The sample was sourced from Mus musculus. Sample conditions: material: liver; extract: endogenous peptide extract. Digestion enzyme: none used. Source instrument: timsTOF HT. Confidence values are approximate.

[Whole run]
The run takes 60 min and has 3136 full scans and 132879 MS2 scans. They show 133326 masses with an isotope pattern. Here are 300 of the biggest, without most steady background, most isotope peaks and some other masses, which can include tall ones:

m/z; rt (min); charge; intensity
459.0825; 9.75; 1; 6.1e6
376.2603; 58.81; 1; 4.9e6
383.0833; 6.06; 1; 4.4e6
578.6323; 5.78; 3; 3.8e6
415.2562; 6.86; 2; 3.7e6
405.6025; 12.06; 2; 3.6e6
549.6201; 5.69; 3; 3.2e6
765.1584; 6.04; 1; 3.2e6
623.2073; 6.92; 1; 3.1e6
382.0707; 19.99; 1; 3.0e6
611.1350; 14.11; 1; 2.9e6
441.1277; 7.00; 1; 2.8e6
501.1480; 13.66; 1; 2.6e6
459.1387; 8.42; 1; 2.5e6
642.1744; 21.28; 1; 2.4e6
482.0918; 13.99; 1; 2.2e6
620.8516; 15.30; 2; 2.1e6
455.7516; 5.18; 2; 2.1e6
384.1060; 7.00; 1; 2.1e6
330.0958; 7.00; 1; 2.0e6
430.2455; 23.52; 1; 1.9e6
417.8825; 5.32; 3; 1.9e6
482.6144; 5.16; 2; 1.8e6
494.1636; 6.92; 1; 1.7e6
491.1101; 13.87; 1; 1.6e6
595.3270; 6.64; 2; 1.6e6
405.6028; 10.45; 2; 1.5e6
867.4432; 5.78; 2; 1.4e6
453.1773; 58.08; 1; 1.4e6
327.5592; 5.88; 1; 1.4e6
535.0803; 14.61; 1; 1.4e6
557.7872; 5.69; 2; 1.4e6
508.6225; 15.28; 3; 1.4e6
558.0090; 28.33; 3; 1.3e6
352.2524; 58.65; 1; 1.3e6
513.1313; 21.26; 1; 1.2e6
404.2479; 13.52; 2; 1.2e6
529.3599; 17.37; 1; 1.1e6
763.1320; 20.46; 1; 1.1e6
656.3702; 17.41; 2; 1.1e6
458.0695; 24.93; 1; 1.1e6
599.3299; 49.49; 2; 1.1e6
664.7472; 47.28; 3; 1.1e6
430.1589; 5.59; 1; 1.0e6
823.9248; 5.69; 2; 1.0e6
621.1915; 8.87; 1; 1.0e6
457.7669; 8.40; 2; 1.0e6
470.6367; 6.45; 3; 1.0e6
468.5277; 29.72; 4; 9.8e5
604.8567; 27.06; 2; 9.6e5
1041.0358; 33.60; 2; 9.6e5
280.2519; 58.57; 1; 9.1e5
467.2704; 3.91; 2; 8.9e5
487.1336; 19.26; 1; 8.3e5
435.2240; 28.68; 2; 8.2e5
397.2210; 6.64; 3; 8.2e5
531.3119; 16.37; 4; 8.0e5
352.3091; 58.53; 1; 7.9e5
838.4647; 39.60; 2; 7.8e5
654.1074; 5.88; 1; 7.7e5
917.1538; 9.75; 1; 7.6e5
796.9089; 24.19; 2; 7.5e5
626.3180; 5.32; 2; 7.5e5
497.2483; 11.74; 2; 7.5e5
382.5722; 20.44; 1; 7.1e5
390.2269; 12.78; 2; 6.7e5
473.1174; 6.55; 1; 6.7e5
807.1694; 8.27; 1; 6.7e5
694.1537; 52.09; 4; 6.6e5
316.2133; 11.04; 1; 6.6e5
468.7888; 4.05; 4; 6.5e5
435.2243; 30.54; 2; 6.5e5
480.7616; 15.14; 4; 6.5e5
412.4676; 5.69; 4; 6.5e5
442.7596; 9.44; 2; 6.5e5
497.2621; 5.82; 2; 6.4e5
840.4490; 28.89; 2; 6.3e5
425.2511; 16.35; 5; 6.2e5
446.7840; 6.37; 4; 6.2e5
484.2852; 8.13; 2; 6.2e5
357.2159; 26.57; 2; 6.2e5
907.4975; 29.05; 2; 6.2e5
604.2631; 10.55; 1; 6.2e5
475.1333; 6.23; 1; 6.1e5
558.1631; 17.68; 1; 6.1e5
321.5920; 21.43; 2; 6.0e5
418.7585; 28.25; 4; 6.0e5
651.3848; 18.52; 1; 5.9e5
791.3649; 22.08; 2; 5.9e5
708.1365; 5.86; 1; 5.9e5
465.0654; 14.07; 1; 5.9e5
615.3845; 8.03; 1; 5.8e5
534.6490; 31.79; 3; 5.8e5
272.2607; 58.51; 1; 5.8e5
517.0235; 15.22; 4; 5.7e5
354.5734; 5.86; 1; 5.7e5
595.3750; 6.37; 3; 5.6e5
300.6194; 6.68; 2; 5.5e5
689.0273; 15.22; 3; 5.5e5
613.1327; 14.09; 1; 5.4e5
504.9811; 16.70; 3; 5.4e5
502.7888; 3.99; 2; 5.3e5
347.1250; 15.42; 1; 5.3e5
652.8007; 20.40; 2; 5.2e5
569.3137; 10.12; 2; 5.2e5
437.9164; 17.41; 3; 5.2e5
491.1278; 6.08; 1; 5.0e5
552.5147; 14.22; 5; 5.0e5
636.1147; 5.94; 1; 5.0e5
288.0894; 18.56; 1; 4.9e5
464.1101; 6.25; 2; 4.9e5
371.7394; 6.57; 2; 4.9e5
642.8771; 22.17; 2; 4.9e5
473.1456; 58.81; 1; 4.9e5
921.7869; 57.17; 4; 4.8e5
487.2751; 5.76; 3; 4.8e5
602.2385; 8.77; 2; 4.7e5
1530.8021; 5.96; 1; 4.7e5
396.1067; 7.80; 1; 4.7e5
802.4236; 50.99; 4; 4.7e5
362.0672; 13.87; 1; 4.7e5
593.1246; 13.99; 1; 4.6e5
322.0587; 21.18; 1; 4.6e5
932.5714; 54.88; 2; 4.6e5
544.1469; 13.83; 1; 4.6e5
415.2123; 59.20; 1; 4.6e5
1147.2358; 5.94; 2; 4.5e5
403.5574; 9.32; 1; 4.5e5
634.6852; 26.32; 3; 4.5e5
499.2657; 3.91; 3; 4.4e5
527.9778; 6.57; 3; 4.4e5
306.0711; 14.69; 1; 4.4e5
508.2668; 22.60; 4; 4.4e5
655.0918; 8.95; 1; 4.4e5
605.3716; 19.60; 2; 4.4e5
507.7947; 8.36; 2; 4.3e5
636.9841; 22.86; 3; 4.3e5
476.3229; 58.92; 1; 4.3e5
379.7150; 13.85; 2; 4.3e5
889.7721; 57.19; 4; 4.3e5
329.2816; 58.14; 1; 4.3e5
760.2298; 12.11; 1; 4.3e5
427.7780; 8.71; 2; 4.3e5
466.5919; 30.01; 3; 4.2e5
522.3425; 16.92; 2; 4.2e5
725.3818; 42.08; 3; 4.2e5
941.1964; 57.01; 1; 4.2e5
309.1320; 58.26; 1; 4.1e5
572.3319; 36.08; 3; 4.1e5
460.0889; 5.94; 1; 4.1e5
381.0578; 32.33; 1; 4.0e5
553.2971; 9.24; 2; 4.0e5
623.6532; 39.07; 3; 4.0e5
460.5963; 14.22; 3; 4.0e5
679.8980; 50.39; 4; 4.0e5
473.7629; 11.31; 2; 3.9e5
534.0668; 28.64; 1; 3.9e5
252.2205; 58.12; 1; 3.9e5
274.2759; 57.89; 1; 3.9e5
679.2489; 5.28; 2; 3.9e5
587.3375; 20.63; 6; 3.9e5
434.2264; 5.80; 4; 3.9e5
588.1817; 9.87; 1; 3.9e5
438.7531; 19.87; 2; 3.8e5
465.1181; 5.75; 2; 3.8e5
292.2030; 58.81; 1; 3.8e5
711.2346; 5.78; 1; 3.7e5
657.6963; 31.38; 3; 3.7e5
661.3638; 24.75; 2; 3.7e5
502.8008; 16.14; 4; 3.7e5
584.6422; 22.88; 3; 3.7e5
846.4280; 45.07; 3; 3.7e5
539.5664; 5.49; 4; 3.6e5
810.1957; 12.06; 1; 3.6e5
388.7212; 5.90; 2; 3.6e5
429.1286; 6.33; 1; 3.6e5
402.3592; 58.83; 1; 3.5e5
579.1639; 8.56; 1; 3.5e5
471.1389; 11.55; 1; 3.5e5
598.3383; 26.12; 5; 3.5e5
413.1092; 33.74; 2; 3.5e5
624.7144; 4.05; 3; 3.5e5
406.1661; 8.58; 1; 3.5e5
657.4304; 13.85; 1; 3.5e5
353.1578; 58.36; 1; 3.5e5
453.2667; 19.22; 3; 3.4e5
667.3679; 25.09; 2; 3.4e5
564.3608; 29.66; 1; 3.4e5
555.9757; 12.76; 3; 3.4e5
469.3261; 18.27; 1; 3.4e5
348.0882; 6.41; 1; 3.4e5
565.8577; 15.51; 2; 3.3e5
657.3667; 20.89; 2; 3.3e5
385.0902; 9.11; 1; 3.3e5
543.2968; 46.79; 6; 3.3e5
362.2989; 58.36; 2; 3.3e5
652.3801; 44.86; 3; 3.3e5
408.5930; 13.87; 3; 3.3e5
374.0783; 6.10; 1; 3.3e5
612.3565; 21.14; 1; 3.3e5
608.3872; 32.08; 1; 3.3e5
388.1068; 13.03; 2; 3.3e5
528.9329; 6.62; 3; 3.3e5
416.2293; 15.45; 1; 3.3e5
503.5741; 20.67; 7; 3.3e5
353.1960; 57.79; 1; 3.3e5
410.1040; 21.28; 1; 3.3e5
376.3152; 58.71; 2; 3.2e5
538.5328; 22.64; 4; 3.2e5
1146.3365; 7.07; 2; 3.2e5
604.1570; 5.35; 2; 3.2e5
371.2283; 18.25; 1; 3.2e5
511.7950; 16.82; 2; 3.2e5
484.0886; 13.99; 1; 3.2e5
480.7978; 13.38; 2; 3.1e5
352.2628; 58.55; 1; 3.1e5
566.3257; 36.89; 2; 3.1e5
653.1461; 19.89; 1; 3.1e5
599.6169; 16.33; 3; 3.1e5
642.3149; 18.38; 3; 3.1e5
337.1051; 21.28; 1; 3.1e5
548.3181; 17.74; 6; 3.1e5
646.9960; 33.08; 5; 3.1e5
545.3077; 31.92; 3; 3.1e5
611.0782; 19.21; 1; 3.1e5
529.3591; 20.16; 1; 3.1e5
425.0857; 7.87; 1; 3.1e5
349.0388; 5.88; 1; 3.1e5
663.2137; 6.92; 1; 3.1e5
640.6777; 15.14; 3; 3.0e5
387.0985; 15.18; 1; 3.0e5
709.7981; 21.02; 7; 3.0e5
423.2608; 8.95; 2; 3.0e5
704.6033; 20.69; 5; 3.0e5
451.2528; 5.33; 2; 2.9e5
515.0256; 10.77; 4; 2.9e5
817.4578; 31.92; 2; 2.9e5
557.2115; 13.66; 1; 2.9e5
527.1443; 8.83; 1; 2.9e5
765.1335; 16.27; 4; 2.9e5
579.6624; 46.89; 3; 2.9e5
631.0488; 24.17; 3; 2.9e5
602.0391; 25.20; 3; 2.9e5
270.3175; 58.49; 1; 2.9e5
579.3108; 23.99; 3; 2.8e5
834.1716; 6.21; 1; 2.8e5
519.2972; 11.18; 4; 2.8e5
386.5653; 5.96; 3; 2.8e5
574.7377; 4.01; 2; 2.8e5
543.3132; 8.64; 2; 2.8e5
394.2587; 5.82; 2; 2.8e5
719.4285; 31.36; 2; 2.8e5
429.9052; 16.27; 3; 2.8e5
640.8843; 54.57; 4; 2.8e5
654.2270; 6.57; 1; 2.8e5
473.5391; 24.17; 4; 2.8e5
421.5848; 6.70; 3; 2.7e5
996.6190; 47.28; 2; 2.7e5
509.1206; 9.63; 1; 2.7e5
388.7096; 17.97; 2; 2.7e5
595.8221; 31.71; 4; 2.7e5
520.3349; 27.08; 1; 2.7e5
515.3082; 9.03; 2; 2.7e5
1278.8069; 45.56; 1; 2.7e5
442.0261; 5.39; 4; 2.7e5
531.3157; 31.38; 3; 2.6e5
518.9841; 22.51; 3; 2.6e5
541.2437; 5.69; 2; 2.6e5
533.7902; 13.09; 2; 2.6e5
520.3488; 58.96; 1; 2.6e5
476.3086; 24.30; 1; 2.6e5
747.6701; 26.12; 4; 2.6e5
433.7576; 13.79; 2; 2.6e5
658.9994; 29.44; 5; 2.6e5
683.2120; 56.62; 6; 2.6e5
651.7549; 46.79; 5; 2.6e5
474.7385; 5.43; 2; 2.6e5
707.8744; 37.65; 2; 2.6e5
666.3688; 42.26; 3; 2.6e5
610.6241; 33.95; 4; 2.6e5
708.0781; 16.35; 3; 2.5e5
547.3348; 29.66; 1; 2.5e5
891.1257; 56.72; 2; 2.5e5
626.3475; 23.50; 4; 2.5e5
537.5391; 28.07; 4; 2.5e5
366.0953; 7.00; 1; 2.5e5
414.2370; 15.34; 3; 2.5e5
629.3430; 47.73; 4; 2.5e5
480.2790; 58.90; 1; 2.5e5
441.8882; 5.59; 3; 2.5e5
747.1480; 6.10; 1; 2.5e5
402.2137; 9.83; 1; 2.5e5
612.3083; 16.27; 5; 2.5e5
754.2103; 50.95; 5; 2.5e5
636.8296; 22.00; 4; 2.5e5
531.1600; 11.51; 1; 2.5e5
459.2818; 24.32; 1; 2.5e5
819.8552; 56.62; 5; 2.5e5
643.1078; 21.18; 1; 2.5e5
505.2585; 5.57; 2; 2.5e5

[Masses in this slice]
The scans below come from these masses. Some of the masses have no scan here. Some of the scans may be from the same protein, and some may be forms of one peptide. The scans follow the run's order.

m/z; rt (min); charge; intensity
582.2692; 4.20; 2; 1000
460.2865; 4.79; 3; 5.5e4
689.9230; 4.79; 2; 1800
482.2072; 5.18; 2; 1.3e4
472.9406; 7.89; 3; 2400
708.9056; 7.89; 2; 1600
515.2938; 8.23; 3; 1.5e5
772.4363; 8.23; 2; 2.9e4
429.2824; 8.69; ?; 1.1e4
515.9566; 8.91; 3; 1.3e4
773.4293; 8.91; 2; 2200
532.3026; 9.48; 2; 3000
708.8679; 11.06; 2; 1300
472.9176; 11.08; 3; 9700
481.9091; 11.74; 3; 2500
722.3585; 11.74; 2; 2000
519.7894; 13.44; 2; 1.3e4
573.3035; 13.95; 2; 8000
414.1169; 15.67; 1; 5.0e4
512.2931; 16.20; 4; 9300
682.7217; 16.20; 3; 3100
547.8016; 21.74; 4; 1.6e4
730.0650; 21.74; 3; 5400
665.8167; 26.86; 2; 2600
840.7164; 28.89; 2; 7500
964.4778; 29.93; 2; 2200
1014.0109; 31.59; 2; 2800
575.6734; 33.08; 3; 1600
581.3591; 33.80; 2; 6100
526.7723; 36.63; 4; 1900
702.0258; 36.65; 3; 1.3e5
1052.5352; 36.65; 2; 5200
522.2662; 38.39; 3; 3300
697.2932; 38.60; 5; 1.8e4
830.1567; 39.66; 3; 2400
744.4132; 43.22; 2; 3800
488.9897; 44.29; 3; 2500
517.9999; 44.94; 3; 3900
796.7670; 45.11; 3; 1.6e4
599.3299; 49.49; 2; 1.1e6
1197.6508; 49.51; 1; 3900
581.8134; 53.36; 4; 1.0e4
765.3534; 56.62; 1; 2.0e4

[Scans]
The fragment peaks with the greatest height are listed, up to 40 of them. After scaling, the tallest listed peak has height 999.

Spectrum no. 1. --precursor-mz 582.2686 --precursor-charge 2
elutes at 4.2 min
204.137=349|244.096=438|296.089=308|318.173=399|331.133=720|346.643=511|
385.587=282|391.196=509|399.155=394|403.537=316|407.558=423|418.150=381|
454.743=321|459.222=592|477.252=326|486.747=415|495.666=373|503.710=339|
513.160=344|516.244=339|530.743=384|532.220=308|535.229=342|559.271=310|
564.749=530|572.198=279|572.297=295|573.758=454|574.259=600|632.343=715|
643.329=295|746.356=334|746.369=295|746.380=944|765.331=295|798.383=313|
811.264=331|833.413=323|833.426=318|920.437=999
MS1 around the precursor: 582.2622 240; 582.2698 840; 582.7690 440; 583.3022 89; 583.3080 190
Identified fragments:
204.137	y2
318.173	y3
632.343	y7
746.380	y8
833.413	y9
920.437	y10
244.096	b2
418.150	b4
459.222	y5-NH3
516.244	y11-H2O(2+)
572.198	b6-NH3
573.758	precursor-NH3(2+)
574.259	precursor-NH3(2+) iso1
Matches: {"NESSNGVSANGK": "almost certain, 99%"}

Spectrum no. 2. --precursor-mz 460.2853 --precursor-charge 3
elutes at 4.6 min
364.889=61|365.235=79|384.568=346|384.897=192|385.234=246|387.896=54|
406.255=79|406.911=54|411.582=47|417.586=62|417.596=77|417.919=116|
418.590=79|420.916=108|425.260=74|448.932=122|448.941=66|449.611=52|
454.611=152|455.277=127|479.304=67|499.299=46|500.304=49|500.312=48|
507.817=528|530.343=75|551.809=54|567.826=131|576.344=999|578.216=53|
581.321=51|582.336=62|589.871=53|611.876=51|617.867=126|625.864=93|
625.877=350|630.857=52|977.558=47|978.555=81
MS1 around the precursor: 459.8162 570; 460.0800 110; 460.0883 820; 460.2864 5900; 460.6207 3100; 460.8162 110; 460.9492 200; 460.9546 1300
Identified fragments:
530.343	y5
479.304	y9(2+)
507.817	y10(2+)
576.344	y11(2+)
384.568	y11(3+)
625.877	y12(2+)
417.586	y12(3+)
365.235	b3
425.260	b8(2+)
977.558	b10
499.299	y10-NH3(2+)
567.826	y11-NH3(2+)
454.611	precursor-NH3(3+)
Matches: {"KVHGSLARAGKVR": "almost certain, 99%"}

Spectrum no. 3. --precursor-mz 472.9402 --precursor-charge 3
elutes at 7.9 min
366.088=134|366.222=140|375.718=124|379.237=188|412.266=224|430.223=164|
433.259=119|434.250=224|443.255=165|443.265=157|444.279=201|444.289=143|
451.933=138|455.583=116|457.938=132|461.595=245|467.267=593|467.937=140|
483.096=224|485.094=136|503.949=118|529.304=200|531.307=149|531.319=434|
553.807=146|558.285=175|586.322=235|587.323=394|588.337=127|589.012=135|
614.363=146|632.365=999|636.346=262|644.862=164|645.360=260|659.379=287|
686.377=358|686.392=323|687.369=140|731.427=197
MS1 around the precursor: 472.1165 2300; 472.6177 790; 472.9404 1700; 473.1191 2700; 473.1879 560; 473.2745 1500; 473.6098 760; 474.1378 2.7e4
Identified fragments:
444.279	y4
531.319	y5
632.365	y6
731.427	y7
366.222	y7(2+)
644.862	y12(2+)
443.265	b4
558.285	b5
686.377	b6
586.322	b11(2+)
614.363	y6-H2O
636.346	y12-NH3(2+)
467.267	precursor-NH3(3+)
645.360	y12(2+) iso1
Matches: {"KQSVDKVTSPTKV": "almost certain, 99%"}

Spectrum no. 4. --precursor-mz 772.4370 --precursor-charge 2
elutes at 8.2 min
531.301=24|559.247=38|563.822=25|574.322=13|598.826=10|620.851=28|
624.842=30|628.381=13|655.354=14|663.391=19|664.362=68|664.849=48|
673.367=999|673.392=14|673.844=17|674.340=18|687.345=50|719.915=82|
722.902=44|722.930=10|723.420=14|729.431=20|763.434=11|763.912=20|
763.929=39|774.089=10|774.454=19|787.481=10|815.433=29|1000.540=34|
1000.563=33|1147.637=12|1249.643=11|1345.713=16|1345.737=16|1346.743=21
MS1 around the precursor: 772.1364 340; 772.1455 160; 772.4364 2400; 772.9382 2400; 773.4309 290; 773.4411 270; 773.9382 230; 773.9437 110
Identified fragments:
559.247	y6
687.345	y7
815.433	y8
1000.563	y10
1147.637	y11
574.322	y11(2+)
624.842	y12(2+)
1345.713	y13
673.367	y13(2+)
722.902	y14(2+)
729.431	b7
719.915	b14(2+)
664.362	y13-H2O(2+)
664.849	y13-NH3(2+)
763.434	precursor-H2O(2+)
763.912	precursor-NH3(2+)
Matches: {"VVPTFGKKKGPNANS": "almost certain, 99%"}

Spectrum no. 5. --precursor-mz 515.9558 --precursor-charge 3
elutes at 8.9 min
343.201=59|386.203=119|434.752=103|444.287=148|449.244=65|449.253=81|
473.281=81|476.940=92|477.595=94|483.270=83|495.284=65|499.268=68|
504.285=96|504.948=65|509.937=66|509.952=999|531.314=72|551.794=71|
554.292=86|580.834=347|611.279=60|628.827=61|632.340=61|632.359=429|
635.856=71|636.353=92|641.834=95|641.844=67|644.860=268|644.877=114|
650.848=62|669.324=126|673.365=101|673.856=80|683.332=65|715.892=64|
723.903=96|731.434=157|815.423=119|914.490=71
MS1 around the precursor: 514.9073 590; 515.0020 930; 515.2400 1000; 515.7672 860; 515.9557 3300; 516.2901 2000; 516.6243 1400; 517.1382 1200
Relative to scan 3, the neutral mass is about 129.05 Da heavier. Shared peaks include scan 3's y4, y5, y6, y7 and y12(2+). Shifted by that mass, divided by the ion's charge: that scan's b6 to 815.423 (b7 here), b11(2+) to 650.848 (b12(2+) here).
Identified fragments:
444.287	y4
531.314	y5
632.359	y6
731.434	y7
580.834	y11(2+)
644.860	y12(2+)
386.203	b3
815.423	b7
914.490	b8
551.794	b10(2+)
650.848	b12(2+)
635.856	y12-H2O(2+)
636.353	y12-NH3(2+)
554.292	b5-H2O
669.324	b6-H2O
449.244	b8-NH3(2+)
499.268	b9-H2O(2+)
641.834	b12-H2O(2+)
509.952	precursor-H2O(3+)
343.201	internal VDK
Matches: {"EKQSVDKVTSPTKV": "almost certain, 99%"}

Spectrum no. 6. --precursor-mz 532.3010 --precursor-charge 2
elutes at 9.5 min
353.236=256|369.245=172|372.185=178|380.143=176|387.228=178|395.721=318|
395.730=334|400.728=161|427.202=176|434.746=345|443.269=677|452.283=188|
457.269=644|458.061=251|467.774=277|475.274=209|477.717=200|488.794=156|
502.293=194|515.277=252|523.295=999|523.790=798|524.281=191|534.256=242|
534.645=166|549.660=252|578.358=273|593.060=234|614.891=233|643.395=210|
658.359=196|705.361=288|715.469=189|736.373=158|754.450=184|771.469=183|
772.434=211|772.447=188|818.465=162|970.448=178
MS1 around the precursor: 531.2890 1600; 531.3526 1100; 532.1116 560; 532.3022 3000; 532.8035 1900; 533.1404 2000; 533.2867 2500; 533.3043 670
Identified fragments:
643.395	y5
771.469	y6
467.774	y7(2+)
705.361	b5
818.465	b6
754.450	y6-NH3
400.728	b6-H2O(2+)
457.269	b7-H2O(2+)
523.295	precursor-H2O(2+)
523.790	precursor-NH3(2+)
Matches: {"EYKRQLLN": "more likely than not, 80%", "none of these": "less likely, 20%"}

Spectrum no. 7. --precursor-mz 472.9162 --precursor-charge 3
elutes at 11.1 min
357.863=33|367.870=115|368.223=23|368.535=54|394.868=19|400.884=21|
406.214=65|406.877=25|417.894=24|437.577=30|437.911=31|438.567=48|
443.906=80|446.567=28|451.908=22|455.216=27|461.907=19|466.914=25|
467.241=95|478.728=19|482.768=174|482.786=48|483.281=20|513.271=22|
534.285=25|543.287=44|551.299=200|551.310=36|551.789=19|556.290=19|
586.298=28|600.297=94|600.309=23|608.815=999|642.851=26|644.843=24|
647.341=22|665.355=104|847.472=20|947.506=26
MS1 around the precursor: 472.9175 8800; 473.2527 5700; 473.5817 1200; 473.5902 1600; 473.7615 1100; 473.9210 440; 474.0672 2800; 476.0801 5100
Identified fragments:
482.768	y8(2+)
551.299	y9(2+)
367.870	y9(3+)
608.815	y10(2+)
406.214	y10(3+)
665.355	y11(2+)
443.906	y11(3+)
947.506	y8-NH3
600.297	y10-NH3(2+)
466.914	precursor-H2O(3+)
467.241	precursor-NH3(3+)
Matches: {"SLDHTSIRRGFQ": "highly likely, 90%"}

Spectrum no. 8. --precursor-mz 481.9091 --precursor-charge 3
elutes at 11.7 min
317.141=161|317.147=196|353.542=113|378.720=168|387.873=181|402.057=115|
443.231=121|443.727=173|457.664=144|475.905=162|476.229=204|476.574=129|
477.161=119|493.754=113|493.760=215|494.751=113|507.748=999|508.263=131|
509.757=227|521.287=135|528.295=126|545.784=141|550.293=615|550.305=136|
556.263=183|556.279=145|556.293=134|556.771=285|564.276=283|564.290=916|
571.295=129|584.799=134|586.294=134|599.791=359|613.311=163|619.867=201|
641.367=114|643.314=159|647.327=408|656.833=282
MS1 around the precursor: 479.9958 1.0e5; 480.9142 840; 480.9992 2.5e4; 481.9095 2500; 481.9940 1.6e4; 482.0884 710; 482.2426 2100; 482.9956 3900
Identified fragments:
317.147	y3
528.295	b4
643.314	b5
443.231	b7(2+)
507.748	b8(2+)
564.290	b9(2+)
647.327	b11-H2O(2+)
475.905	precursor-H2O(3+)
476.229	precursor-NH3(3+)
Matches: {"RNEKDLEEIPSN": "highly likely, 90%"}

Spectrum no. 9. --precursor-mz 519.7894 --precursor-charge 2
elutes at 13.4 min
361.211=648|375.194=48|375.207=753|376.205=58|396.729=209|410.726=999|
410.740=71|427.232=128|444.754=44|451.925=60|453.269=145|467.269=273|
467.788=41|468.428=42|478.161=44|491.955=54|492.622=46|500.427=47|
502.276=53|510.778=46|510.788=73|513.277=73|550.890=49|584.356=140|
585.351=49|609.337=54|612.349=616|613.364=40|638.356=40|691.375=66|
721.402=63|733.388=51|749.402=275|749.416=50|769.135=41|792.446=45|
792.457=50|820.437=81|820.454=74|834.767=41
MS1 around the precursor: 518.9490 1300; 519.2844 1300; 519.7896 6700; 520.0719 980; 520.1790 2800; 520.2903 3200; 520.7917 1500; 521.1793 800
Identified fragments:
427.232	y4
513.277	b5
612.349	b6
749.402	b7
375.207	b7(2+)
820.437	b8
410.726	b8(2+)
467.269	b9(2+)
584.356	a6
792.446	a8
510.778	precursor-H2O(2+)
Matches: {"GERLGVHALS": "almost certain, 99%"}

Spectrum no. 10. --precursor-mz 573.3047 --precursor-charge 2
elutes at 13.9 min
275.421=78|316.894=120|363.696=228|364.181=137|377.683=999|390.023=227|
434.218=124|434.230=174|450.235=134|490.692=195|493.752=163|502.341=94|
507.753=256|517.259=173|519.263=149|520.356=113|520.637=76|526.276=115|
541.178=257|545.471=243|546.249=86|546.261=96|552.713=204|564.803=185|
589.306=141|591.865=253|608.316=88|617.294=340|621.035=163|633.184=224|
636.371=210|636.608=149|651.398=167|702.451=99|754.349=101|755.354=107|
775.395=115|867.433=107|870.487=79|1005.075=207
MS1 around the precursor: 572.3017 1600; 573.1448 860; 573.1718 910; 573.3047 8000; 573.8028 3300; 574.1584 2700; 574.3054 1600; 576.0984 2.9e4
Identified fragments:
546.249	b4
617.294	b5
754.349	b6
377.683	b6(2+)
867.433	b7
434.218	b7(2+)
507.753	b8(2+)
Matches: {"RDHHAHLFL": "highly likely, 95%"}

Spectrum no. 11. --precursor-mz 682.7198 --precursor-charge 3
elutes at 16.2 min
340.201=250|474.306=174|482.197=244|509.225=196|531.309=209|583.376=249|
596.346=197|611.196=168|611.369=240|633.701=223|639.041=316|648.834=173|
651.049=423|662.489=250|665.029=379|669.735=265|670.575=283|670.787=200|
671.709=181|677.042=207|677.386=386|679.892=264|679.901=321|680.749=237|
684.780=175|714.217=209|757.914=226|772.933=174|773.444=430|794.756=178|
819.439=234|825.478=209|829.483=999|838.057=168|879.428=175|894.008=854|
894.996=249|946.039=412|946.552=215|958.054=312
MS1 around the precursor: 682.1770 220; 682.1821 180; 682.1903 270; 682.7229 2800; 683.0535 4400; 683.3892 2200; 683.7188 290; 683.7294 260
Identified fragments:
611.369	y10(2+)
679.892	y11(2+)
829.483	y14(2+)
894.008	y15(2+)
958.054	y16(2+)
639.041	y16(3+)
946.039	b16(2+)
677.042	precursor-NH3(3+)
Matches: {"MKELSVHVRQQTRALLH": "highly likely, 90%"}

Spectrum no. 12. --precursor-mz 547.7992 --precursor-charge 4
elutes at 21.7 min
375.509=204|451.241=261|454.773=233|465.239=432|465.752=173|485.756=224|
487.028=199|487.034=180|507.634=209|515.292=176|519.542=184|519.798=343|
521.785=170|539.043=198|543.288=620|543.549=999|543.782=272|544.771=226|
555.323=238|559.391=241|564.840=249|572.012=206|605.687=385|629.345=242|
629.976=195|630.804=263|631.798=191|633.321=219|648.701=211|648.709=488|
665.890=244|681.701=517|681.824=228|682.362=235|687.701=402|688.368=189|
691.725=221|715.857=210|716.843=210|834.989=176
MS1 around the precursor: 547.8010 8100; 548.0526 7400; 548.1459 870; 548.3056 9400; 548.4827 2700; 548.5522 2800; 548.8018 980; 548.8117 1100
Identified fragments:
559.391	y5
564.840	y11(2+)
665.890	y13(2+)
572.012	y16(3+)
605.687	y17(3+)
648.709	y18(3+)
691.725	y19(3+)
465.239	b8(2+)
630.804	b11(2+)
715.857	b13(2+)
543.288	precursor-H2O(4+)
543.549	precursor-NH3(4+)
Matches: {"DEETVRKAMEAVAAQGKVKK": "almost certain, 99%"}

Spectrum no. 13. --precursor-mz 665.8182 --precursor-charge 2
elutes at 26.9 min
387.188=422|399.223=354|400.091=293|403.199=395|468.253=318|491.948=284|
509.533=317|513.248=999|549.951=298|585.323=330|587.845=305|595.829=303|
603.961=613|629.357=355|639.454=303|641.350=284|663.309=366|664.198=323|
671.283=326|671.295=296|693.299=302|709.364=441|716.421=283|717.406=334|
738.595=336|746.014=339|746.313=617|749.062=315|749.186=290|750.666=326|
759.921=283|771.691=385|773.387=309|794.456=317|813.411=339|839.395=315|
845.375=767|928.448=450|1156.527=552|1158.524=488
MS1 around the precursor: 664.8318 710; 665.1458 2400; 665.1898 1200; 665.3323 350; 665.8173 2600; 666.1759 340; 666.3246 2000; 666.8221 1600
Identified fragments:
403.199	y4
746.313	y7
845.375	y8
387.188	b4
585.323	b6
813.411	b8
928.448	b9
1156.527	b11
468.253	b5-H2O
399.223	internal VAEV
Matches: {"SVAEVVNNDPMVG": "almost certain, 99%"}

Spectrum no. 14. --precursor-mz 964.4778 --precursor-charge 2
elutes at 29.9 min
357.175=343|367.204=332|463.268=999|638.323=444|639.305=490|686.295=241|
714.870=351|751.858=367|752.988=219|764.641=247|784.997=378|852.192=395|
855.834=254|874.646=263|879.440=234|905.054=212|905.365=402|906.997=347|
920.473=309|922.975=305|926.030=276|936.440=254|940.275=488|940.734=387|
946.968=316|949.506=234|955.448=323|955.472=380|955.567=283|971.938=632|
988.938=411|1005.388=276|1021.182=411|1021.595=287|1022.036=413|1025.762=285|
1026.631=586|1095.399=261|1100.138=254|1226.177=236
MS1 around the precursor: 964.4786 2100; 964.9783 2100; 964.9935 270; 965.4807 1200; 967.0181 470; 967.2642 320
Identified fragments:
463.268	y4
920.473	y8
751.858	y14(2+)
638.323	b6
955.472	precursor-H2O(2+)
Matches: {"IPNTPDPASDTQDLPPLH": "about even, 60%", "none of these": "about even, 40%"}

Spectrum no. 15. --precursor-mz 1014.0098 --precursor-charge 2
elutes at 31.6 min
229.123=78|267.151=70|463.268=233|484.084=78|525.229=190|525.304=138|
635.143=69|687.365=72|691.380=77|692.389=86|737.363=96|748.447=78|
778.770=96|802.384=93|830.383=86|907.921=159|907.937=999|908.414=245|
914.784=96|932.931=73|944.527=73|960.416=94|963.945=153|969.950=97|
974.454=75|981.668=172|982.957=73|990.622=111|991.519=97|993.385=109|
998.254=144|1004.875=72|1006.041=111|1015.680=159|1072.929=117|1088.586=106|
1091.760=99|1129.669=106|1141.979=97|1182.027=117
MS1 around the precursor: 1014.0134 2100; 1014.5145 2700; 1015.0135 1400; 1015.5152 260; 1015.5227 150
Identified fragments:
463.268	y4
691.380	y6
802.384	y15(2+)
907.937	y17(2+)
525.304	b5
525.229	internal PNTPD
Matches: {"VIPNTPDPASDTQDLPPLH": "highly likely, 90%"}

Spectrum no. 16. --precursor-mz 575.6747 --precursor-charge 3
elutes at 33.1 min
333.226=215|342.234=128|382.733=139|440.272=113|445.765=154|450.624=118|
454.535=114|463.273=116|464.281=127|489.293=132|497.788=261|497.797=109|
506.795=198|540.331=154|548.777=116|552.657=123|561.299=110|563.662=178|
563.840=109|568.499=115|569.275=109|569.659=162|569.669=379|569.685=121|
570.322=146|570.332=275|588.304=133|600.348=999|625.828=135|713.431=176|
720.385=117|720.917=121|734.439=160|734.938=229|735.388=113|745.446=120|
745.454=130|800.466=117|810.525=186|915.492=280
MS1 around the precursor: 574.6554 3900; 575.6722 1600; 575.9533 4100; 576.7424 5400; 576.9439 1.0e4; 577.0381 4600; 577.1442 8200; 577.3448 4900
Identified fragments:
600.348	y6
713.431	y7
800.466	y8
915.492	y9
734.439	y14(2+)
810.525	b7
506.795	b9(2+)
497.788	b9-H2O(2+)
569.669	precursor-H2O(3+)
734.938	y14(2+) iso1
Matches: {"EKLRALVDSLSARGPL": "highly likely, 90%"}

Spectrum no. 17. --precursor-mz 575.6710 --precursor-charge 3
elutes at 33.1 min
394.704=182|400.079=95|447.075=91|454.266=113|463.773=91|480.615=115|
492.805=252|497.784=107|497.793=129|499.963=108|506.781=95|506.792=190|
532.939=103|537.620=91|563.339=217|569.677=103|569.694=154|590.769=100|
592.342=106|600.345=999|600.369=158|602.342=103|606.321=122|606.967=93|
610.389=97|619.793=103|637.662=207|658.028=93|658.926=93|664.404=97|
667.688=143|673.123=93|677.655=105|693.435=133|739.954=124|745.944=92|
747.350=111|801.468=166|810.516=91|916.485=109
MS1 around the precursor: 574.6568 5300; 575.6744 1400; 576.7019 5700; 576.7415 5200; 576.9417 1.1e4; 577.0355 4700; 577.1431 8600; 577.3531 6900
Same precursor as scan 16 and at about the same time. The peaks in common include scan 16's b7, b9(2+) and y6.
Identified fragments:
600.345	y6
810.516	b7
506.792	b9(2+)
563.339	b10(2+)
693.435	b6-H2O
454.266	b8-H2O(2+)
497.784	b9-H2O(2+)
569.677	precursor-H2O(3+)
Matches: {"EKLRALVDSLSARGPL": "about even, 60%", "none of these": "about even, 40%"}

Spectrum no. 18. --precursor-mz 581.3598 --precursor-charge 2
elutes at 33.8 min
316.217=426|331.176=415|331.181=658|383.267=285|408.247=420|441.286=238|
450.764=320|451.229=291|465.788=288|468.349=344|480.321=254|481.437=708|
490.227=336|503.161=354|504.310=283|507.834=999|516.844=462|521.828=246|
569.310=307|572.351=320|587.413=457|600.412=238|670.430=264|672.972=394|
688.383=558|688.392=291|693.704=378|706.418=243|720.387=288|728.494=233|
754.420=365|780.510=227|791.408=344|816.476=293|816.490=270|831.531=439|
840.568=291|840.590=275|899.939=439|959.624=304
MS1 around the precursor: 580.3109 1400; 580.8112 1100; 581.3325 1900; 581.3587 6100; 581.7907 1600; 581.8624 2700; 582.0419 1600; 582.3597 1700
Identified fragments:
587.413	y5
831.531	y7
959.624	y8
480.321	y8(2+)
331.181	b3
688.392	b6
816.490	b7
521.828	b9(2+)
572.351	precursor-H2O(2+)
Matches: {"MAKMIIKLIT": "almost certain, 99%"}

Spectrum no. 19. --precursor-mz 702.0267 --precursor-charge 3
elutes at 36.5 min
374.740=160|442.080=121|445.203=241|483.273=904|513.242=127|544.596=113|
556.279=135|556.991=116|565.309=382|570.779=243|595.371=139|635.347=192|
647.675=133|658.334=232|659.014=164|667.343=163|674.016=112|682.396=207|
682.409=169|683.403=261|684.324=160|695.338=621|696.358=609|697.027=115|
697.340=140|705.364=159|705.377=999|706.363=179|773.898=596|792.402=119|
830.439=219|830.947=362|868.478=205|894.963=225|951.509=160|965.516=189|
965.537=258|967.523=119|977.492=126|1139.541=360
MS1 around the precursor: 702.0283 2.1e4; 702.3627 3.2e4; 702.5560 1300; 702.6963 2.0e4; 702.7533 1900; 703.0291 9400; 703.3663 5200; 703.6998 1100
Identified fragments:
595.371	y5
682.396	y6
868.478	y7
965.537	y8
483.273	y8(2+)
705.364	y12(2+)
773.898	y13(2+)
830.439	y14(2+)
894.963	y15(2+)
951.509	y16(2+)
695.338	b6
792.402	b7
1139.541	b10
556.279	y9-NH3(2+)
667.343	a6
696.358	precursor-NH3(3+)
830.947	y14(2+) iso1
Matches: {"SDLELHPPSYPWSHRGLL": "almost certain, 99%"}

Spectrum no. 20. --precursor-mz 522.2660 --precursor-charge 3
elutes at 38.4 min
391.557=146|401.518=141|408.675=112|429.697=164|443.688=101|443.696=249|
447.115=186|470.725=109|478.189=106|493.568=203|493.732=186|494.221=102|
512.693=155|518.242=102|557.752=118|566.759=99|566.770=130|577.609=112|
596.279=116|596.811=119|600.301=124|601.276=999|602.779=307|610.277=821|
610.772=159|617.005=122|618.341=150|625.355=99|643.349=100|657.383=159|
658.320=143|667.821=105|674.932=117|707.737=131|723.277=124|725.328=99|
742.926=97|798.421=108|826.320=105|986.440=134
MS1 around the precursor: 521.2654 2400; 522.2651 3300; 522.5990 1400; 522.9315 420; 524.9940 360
Identified fragments:
443.696	b8(2+)
566.759	b10(2+)
610.277	b11(2+)
557.752	b10-H2O(2+)
601.276	b11-H2O(2+)
658.320	b12-NH3(2+)
Matches: {"ARHGGEDYVFSLLT": "about even, 60%", "none of these": "about even, 40%"}

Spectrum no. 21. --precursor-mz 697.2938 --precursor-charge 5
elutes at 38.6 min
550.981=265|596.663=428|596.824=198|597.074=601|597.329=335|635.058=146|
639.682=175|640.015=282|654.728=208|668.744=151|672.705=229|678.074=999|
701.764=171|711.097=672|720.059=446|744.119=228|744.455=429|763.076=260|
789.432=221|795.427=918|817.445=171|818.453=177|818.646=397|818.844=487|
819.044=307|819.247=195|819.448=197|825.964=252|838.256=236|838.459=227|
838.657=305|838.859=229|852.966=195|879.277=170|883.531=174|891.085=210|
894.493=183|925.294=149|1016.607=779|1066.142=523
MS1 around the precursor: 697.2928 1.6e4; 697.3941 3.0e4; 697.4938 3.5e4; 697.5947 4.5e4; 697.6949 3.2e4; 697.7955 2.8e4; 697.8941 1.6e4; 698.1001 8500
Identified fragments: no assignments
Matches: none found

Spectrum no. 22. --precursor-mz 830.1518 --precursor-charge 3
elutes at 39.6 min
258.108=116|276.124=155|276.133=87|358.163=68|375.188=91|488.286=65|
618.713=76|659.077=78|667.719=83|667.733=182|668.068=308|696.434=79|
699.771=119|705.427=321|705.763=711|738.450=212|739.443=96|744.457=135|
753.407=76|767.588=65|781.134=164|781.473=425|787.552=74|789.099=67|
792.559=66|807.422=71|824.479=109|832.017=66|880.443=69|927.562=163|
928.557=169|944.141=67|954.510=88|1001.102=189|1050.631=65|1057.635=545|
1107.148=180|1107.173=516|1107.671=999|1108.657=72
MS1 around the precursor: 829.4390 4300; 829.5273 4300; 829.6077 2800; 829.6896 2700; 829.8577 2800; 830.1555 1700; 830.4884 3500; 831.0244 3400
Identified fragments:
276.124	y2
375.188	y3
927.562	b17(2+)
1001.102	b18(2+)
1057.635	b19(2+)
1107.173	b20(2+)
258.108	y2-H2O
358.163	y3-NH3
824.479	precursor-NH3(3+)
488.286	internal LINF
1107.671	b20(2+) iso1
Matches: {"GRSIKKAFLSPRTALINFLVQE": "about even, 60%", "none of these": "about even, 40%"}

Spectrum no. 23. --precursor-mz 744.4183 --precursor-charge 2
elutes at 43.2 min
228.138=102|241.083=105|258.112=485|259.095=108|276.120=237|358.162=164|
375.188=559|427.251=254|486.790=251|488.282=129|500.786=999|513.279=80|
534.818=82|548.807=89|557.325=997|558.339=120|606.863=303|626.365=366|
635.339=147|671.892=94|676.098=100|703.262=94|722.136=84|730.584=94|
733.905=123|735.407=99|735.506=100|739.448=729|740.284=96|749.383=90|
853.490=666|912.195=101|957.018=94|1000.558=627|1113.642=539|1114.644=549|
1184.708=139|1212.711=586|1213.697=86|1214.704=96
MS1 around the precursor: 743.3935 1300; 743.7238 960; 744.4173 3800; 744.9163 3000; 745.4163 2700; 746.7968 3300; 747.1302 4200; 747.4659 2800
Identified fragments:
276.120	y2
375.188	y3
635.339	y5
749.383	y6
513.279	b5
626.365	b6
739.448	b7
853.490	b8
427.251	b8(2+)
1000.558	b9
500.786	b9(2+)
1113.642	b10
557.325	b10(2+)
1212.711	b11
606.863	b11(2+)
258.112	y2-H2O
259.095	y2-NH3
358.162	y3-NH3
548.807	b10-NH3(2+)
735.407	precursor-H2O(2+)
1114.644	b10 iso1
Matches: {"SPRTALINFLVQE": "almost certain, 99%"}

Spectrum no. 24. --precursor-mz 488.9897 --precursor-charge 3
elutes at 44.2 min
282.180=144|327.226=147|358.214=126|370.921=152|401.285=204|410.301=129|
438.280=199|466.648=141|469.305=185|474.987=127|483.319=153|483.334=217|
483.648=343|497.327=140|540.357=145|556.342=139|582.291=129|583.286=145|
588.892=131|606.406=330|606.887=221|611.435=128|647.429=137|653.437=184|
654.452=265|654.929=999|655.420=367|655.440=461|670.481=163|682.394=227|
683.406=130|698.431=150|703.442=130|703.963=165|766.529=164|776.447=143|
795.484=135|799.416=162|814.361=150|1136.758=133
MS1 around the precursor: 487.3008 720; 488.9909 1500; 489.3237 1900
Identified fragments:
401.285	y3
670.481	y5
606.406	y10(2+)
654.929	y11(2+)
438.280	b4
682.394	b6
795.484	b7
540.357	y4-NH3
653.437	y5-NH3
327.226	y5-NH3(2+)
766.529	y6-NH3
483.319	precursor-NH3(3+)
282.180	internal PAL
358.214	internal LPF
Matches: {"RPALPFILRLLR": "almost certain, 99%"}

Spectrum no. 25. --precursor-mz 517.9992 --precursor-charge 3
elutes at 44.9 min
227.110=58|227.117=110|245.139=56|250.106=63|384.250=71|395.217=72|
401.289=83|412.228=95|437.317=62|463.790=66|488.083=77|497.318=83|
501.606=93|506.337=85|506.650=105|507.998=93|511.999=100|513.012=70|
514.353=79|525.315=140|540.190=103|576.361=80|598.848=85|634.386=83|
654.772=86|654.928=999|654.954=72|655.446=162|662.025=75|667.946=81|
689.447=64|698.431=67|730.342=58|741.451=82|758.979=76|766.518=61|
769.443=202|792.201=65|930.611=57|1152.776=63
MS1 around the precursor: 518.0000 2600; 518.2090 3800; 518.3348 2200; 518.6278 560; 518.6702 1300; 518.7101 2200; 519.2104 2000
Against scan 24, the neutral mass is about 87.03 Da heavier. Shared peaks include scan 24's y3 and y11(2+). Moved by the same mass: scan 24's b4 to 525.315 (b5 here).
Identified fragments:
401.289	y3
930.611	y7
654.928	y11(2+)
412.228	b4
525.315	b5
769.443	b7
576.361	b10(2+)
689.447	b12(2+)
766.518	y6-NH3
227.117	b2-NH3
497.318	a5
511.999	precursor-H2O(3+)
Matches: {"SRPALPFILRLLR": "almost certain, 99%"}

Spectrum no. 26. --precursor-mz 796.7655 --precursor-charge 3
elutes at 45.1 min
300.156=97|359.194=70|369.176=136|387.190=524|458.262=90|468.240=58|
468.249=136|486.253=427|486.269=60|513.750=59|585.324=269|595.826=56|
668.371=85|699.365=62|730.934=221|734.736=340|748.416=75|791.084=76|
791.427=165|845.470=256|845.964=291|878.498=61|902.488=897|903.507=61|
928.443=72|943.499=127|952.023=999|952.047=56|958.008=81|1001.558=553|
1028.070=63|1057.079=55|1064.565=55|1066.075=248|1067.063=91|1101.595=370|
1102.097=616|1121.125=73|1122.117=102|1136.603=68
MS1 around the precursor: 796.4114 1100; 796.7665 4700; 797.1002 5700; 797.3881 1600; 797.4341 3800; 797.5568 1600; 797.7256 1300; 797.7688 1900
Against scan 13, this peptide measures about 1057.65 Da heavier. The peaks in common include that scan's b4, b6 and b9.
Identified fragments:
730.934	y13(2+)
845.470	y15(2+)
902.488	y16(2+)
952.023	y17(2+)
1001.558	y18(2+)
1066.075	y19(2+)
1101.595	y20(2+)
734.736	y20(3+)
387.190	b4
486.253	b5
585.324	b6
699.365	b7
928.443	b9
1064.565	b20(2+)
1121.125	b21(2+)
943.499	y17-NH3(2+)
1057.079	y19-H2O(2+)
369.176	b4-H2O
468.249	b5-H2O
359.194	a4
458.262	a5
791.084	precursor-NH3(3+)
300.156	internal VAE
845.964	y15(2+) iso1
1102.097	y20(2+) iso1
Matches: {"SVAEVVNNDPMVGSKLKVIFLE": "highly likely, 90%"}

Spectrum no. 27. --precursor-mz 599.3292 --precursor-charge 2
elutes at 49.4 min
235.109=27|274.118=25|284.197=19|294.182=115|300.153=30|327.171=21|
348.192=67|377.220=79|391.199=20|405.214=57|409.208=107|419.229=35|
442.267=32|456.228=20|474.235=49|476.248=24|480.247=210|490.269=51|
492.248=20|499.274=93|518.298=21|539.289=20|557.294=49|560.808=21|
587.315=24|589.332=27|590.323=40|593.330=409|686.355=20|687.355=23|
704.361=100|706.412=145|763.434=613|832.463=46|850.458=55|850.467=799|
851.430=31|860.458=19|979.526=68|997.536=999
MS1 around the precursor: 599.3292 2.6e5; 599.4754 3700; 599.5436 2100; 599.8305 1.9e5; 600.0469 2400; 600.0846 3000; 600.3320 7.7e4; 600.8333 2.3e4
Identified fragments:
294.182	y2
409.208	y3
480.247	y4
593.330	y5
706.412	y6
763.434	y7
850.467	y8
997.536	y9
499.274	y9(2+)
348.192	b3
492.248	b5
391.199	y3-H2O
832.463	y8-H2O
979.526	y9-H2O
490.269	y9-H2O(2+)
474.235	b5-H2O
587.315	b6-H2O
590.323	precursor-H2O(2+)
235.109	internal FS
284.197	internal GIL
300.153	internal LAD
405.214	internal IFSG
Matches: {"SIFSGILADFK": "almost certain, 99%"}

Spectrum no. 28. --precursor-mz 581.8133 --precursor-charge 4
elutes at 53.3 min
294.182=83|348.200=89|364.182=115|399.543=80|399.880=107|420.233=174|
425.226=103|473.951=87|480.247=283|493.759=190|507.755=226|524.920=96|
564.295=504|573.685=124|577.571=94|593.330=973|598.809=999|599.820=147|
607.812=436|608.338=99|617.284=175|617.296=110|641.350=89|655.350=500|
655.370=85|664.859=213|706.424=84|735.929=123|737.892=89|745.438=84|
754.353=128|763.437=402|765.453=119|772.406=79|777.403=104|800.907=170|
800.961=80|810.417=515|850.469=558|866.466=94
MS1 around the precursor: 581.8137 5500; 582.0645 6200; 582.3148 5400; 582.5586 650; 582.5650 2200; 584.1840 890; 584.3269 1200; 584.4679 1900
Against scan 27, the neutral mass is about 1126.58 Da heavier. The peaks in common include that scan's y2, y4, y5, y6, y7 and y8.
Identified fragments:
294.182	y2
480.247	y4
593.330	y5
706.424	y6
763.437	y7
850.469	y8
617.296	b5
754.353	b6
507.755	b8(2+)
564.295	b9(2+)
607.812	b10(2+)
737.892	b12(2+)
866.466	b15(2+)
745.438	y7-H2O
598.809	b10-H2O(2+)
655.350	b11-H2O(2+)
772.406	b13-H2O(2+)
800.907	b14-H2O(2+)
Matches: {"RDHHAHLFLSIFSGILADFK": "almost certain, 99%"}

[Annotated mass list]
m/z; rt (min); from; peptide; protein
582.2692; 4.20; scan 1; NESSNGVSANGK; Pygl
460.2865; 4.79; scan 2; KVHGSLARAGKVR; Fau
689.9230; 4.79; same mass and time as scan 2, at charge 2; KVHGSLARAGKVR; Fau
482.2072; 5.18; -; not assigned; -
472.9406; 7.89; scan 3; KQSVDKVTSPTKV; Cald1
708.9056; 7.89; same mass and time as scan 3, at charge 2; KQSVDKVTSPTKV; Cald1
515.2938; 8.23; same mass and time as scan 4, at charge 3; VVPTFGKKKGPNANS; Fau
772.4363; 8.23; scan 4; VVPTFGKKKGPNANS; Fau
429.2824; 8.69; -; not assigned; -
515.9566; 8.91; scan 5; EKQSVDKVTSPTKV; Cald1
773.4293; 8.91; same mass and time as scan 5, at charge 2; EKQSVDKVTSPTKV; Cald1
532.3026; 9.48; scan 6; EYKRQLLN (uncertain); Pygl (or a close relative), if the peptide is right
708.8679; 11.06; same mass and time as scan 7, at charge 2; SLDHTSIRRGFQ; Cyc1
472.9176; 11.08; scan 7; SLDHTSIRRGFQ; Cyc1
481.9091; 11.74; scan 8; RNEKDLEEIPSN; Lonp2
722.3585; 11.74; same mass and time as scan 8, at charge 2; RNEKDLEEIPSN; Lonp2
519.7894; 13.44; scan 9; GERLGVHALS; Ldha
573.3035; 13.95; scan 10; RDHHAHLFL; Abat
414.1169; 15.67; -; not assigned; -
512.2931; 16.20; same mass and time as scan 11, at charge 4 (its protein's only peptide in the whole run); MKELSVHVRQQTRALLH; Abca6 (rests on one peptide)
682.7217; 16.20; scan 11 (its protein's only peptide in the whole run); MKELSVHVRQQTRALLH; Abca6 (rests on one peptide)
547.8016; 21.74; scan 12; DEETVRKAMEAVAAQGKVKK; Pgam1
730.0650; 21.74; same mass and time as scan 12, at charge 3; DEETVRKAMEAVAAQGKVKK; Pgam1
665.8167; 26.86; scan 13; SVAEVVNNDPMVG; Pygl
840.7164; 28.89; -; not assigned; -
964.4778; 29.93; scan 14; IPNTPDPASDTQDLPPLH (uncertain); Lonp2, if the peptide is right
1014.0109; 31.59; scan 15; VIPNTPDPASDTQDLPPLH; Lonp2
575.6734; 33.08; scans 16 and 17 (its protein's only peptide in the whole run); EKLRALVDSLSARGPL; Naprt (rests on one peptide)
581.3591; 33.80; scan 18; MAKMIIKLIT; Pygl (or a close relative)
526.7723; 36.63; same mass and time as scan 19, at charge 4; SDLELHPPSYPWSHRGLL; Cyc1
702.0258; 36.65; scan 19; SDLELHPPSYPWSHRGLL; Cyc1
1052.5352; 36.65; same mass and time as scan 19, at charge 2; SDLELHPPSYPWSHRGLL; Cyc1
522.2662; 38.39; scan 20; ARHGGEDYVFSLLT (uncertain); Cyc1, if the peptide is right
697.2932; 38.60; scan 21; not assigned; -
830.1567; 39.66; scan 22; GRSIKKAFLSPRTALINFLVQE (uncertain); Lars2, if the peptide is right
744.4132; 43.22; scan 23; SPRTALINFLVQE; Lars2
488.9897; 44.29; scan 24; RPALPFILRLLR; Ubr4
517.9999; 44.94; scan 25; SRPALPFILRLLR; Ubr4
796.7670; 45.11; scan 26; SVAEVVNNDPMVGSKLKVIFLE; Pygl
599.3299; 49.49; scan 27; SIFSGILADFK; Abat
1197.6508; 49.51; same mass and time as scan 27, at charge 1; SIFSGILADFK; Abat
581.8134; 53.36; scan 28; RDHHAHLFLSIFSGILADFK; Abat
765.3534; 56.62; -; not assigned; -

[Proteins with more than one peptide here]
- Scans 1, 13, 18 and 26: 4 peptides of Glycogen phosphorylase, liver form (Pygl, Q9ET01). These scans cover residues 616-647 and 839-850 of its 850 residues. 1 of the peptides could also come from a close relative. Scan 6 may belong here too.
- Scans 2 and 4: 2 peptides of Ubiquitin-like FUBI-ribosomal protein eS30 fusion protein (Fau, P62862). These scans cover residues 75-87 and 119-133 of its 133 residues.
- Scans 3 and 5: 2 peptides of Caldesmon 1 (Cald1, E9QA15). These scans cover residues 755-768 of its 768 residues.
- Scans 7 and 19: 2 peptides of Cytochrome c1, heme protein, mitochondrial (Cyc1, Q9D0M3). These scans cover residues 85-102 and 104-115 of its 325 residues. Scan 20 may belong here too.
- Scans 8 and 15: 2 peptides of Lon protease homolog 2, peroxisomal (Lonp2, Q9DBN5). These scans cover residues 59-77 and 803-814 of its 852 residues. Scan 14 may belong here too.
- Scans 10, 27 and 28: 3 peptides of 4-aminobutyrate aminotransferase, mitochondrial (Abat, P61922). These scans cover residues 481-500 of its 500 residues.
- Scans 24 and 25: 2 peptides of E3 ubiquitin-protein ligase UBR4 (Ubr4, A2AN08). These scans cover residues 4712-4724 of its 5180 residues.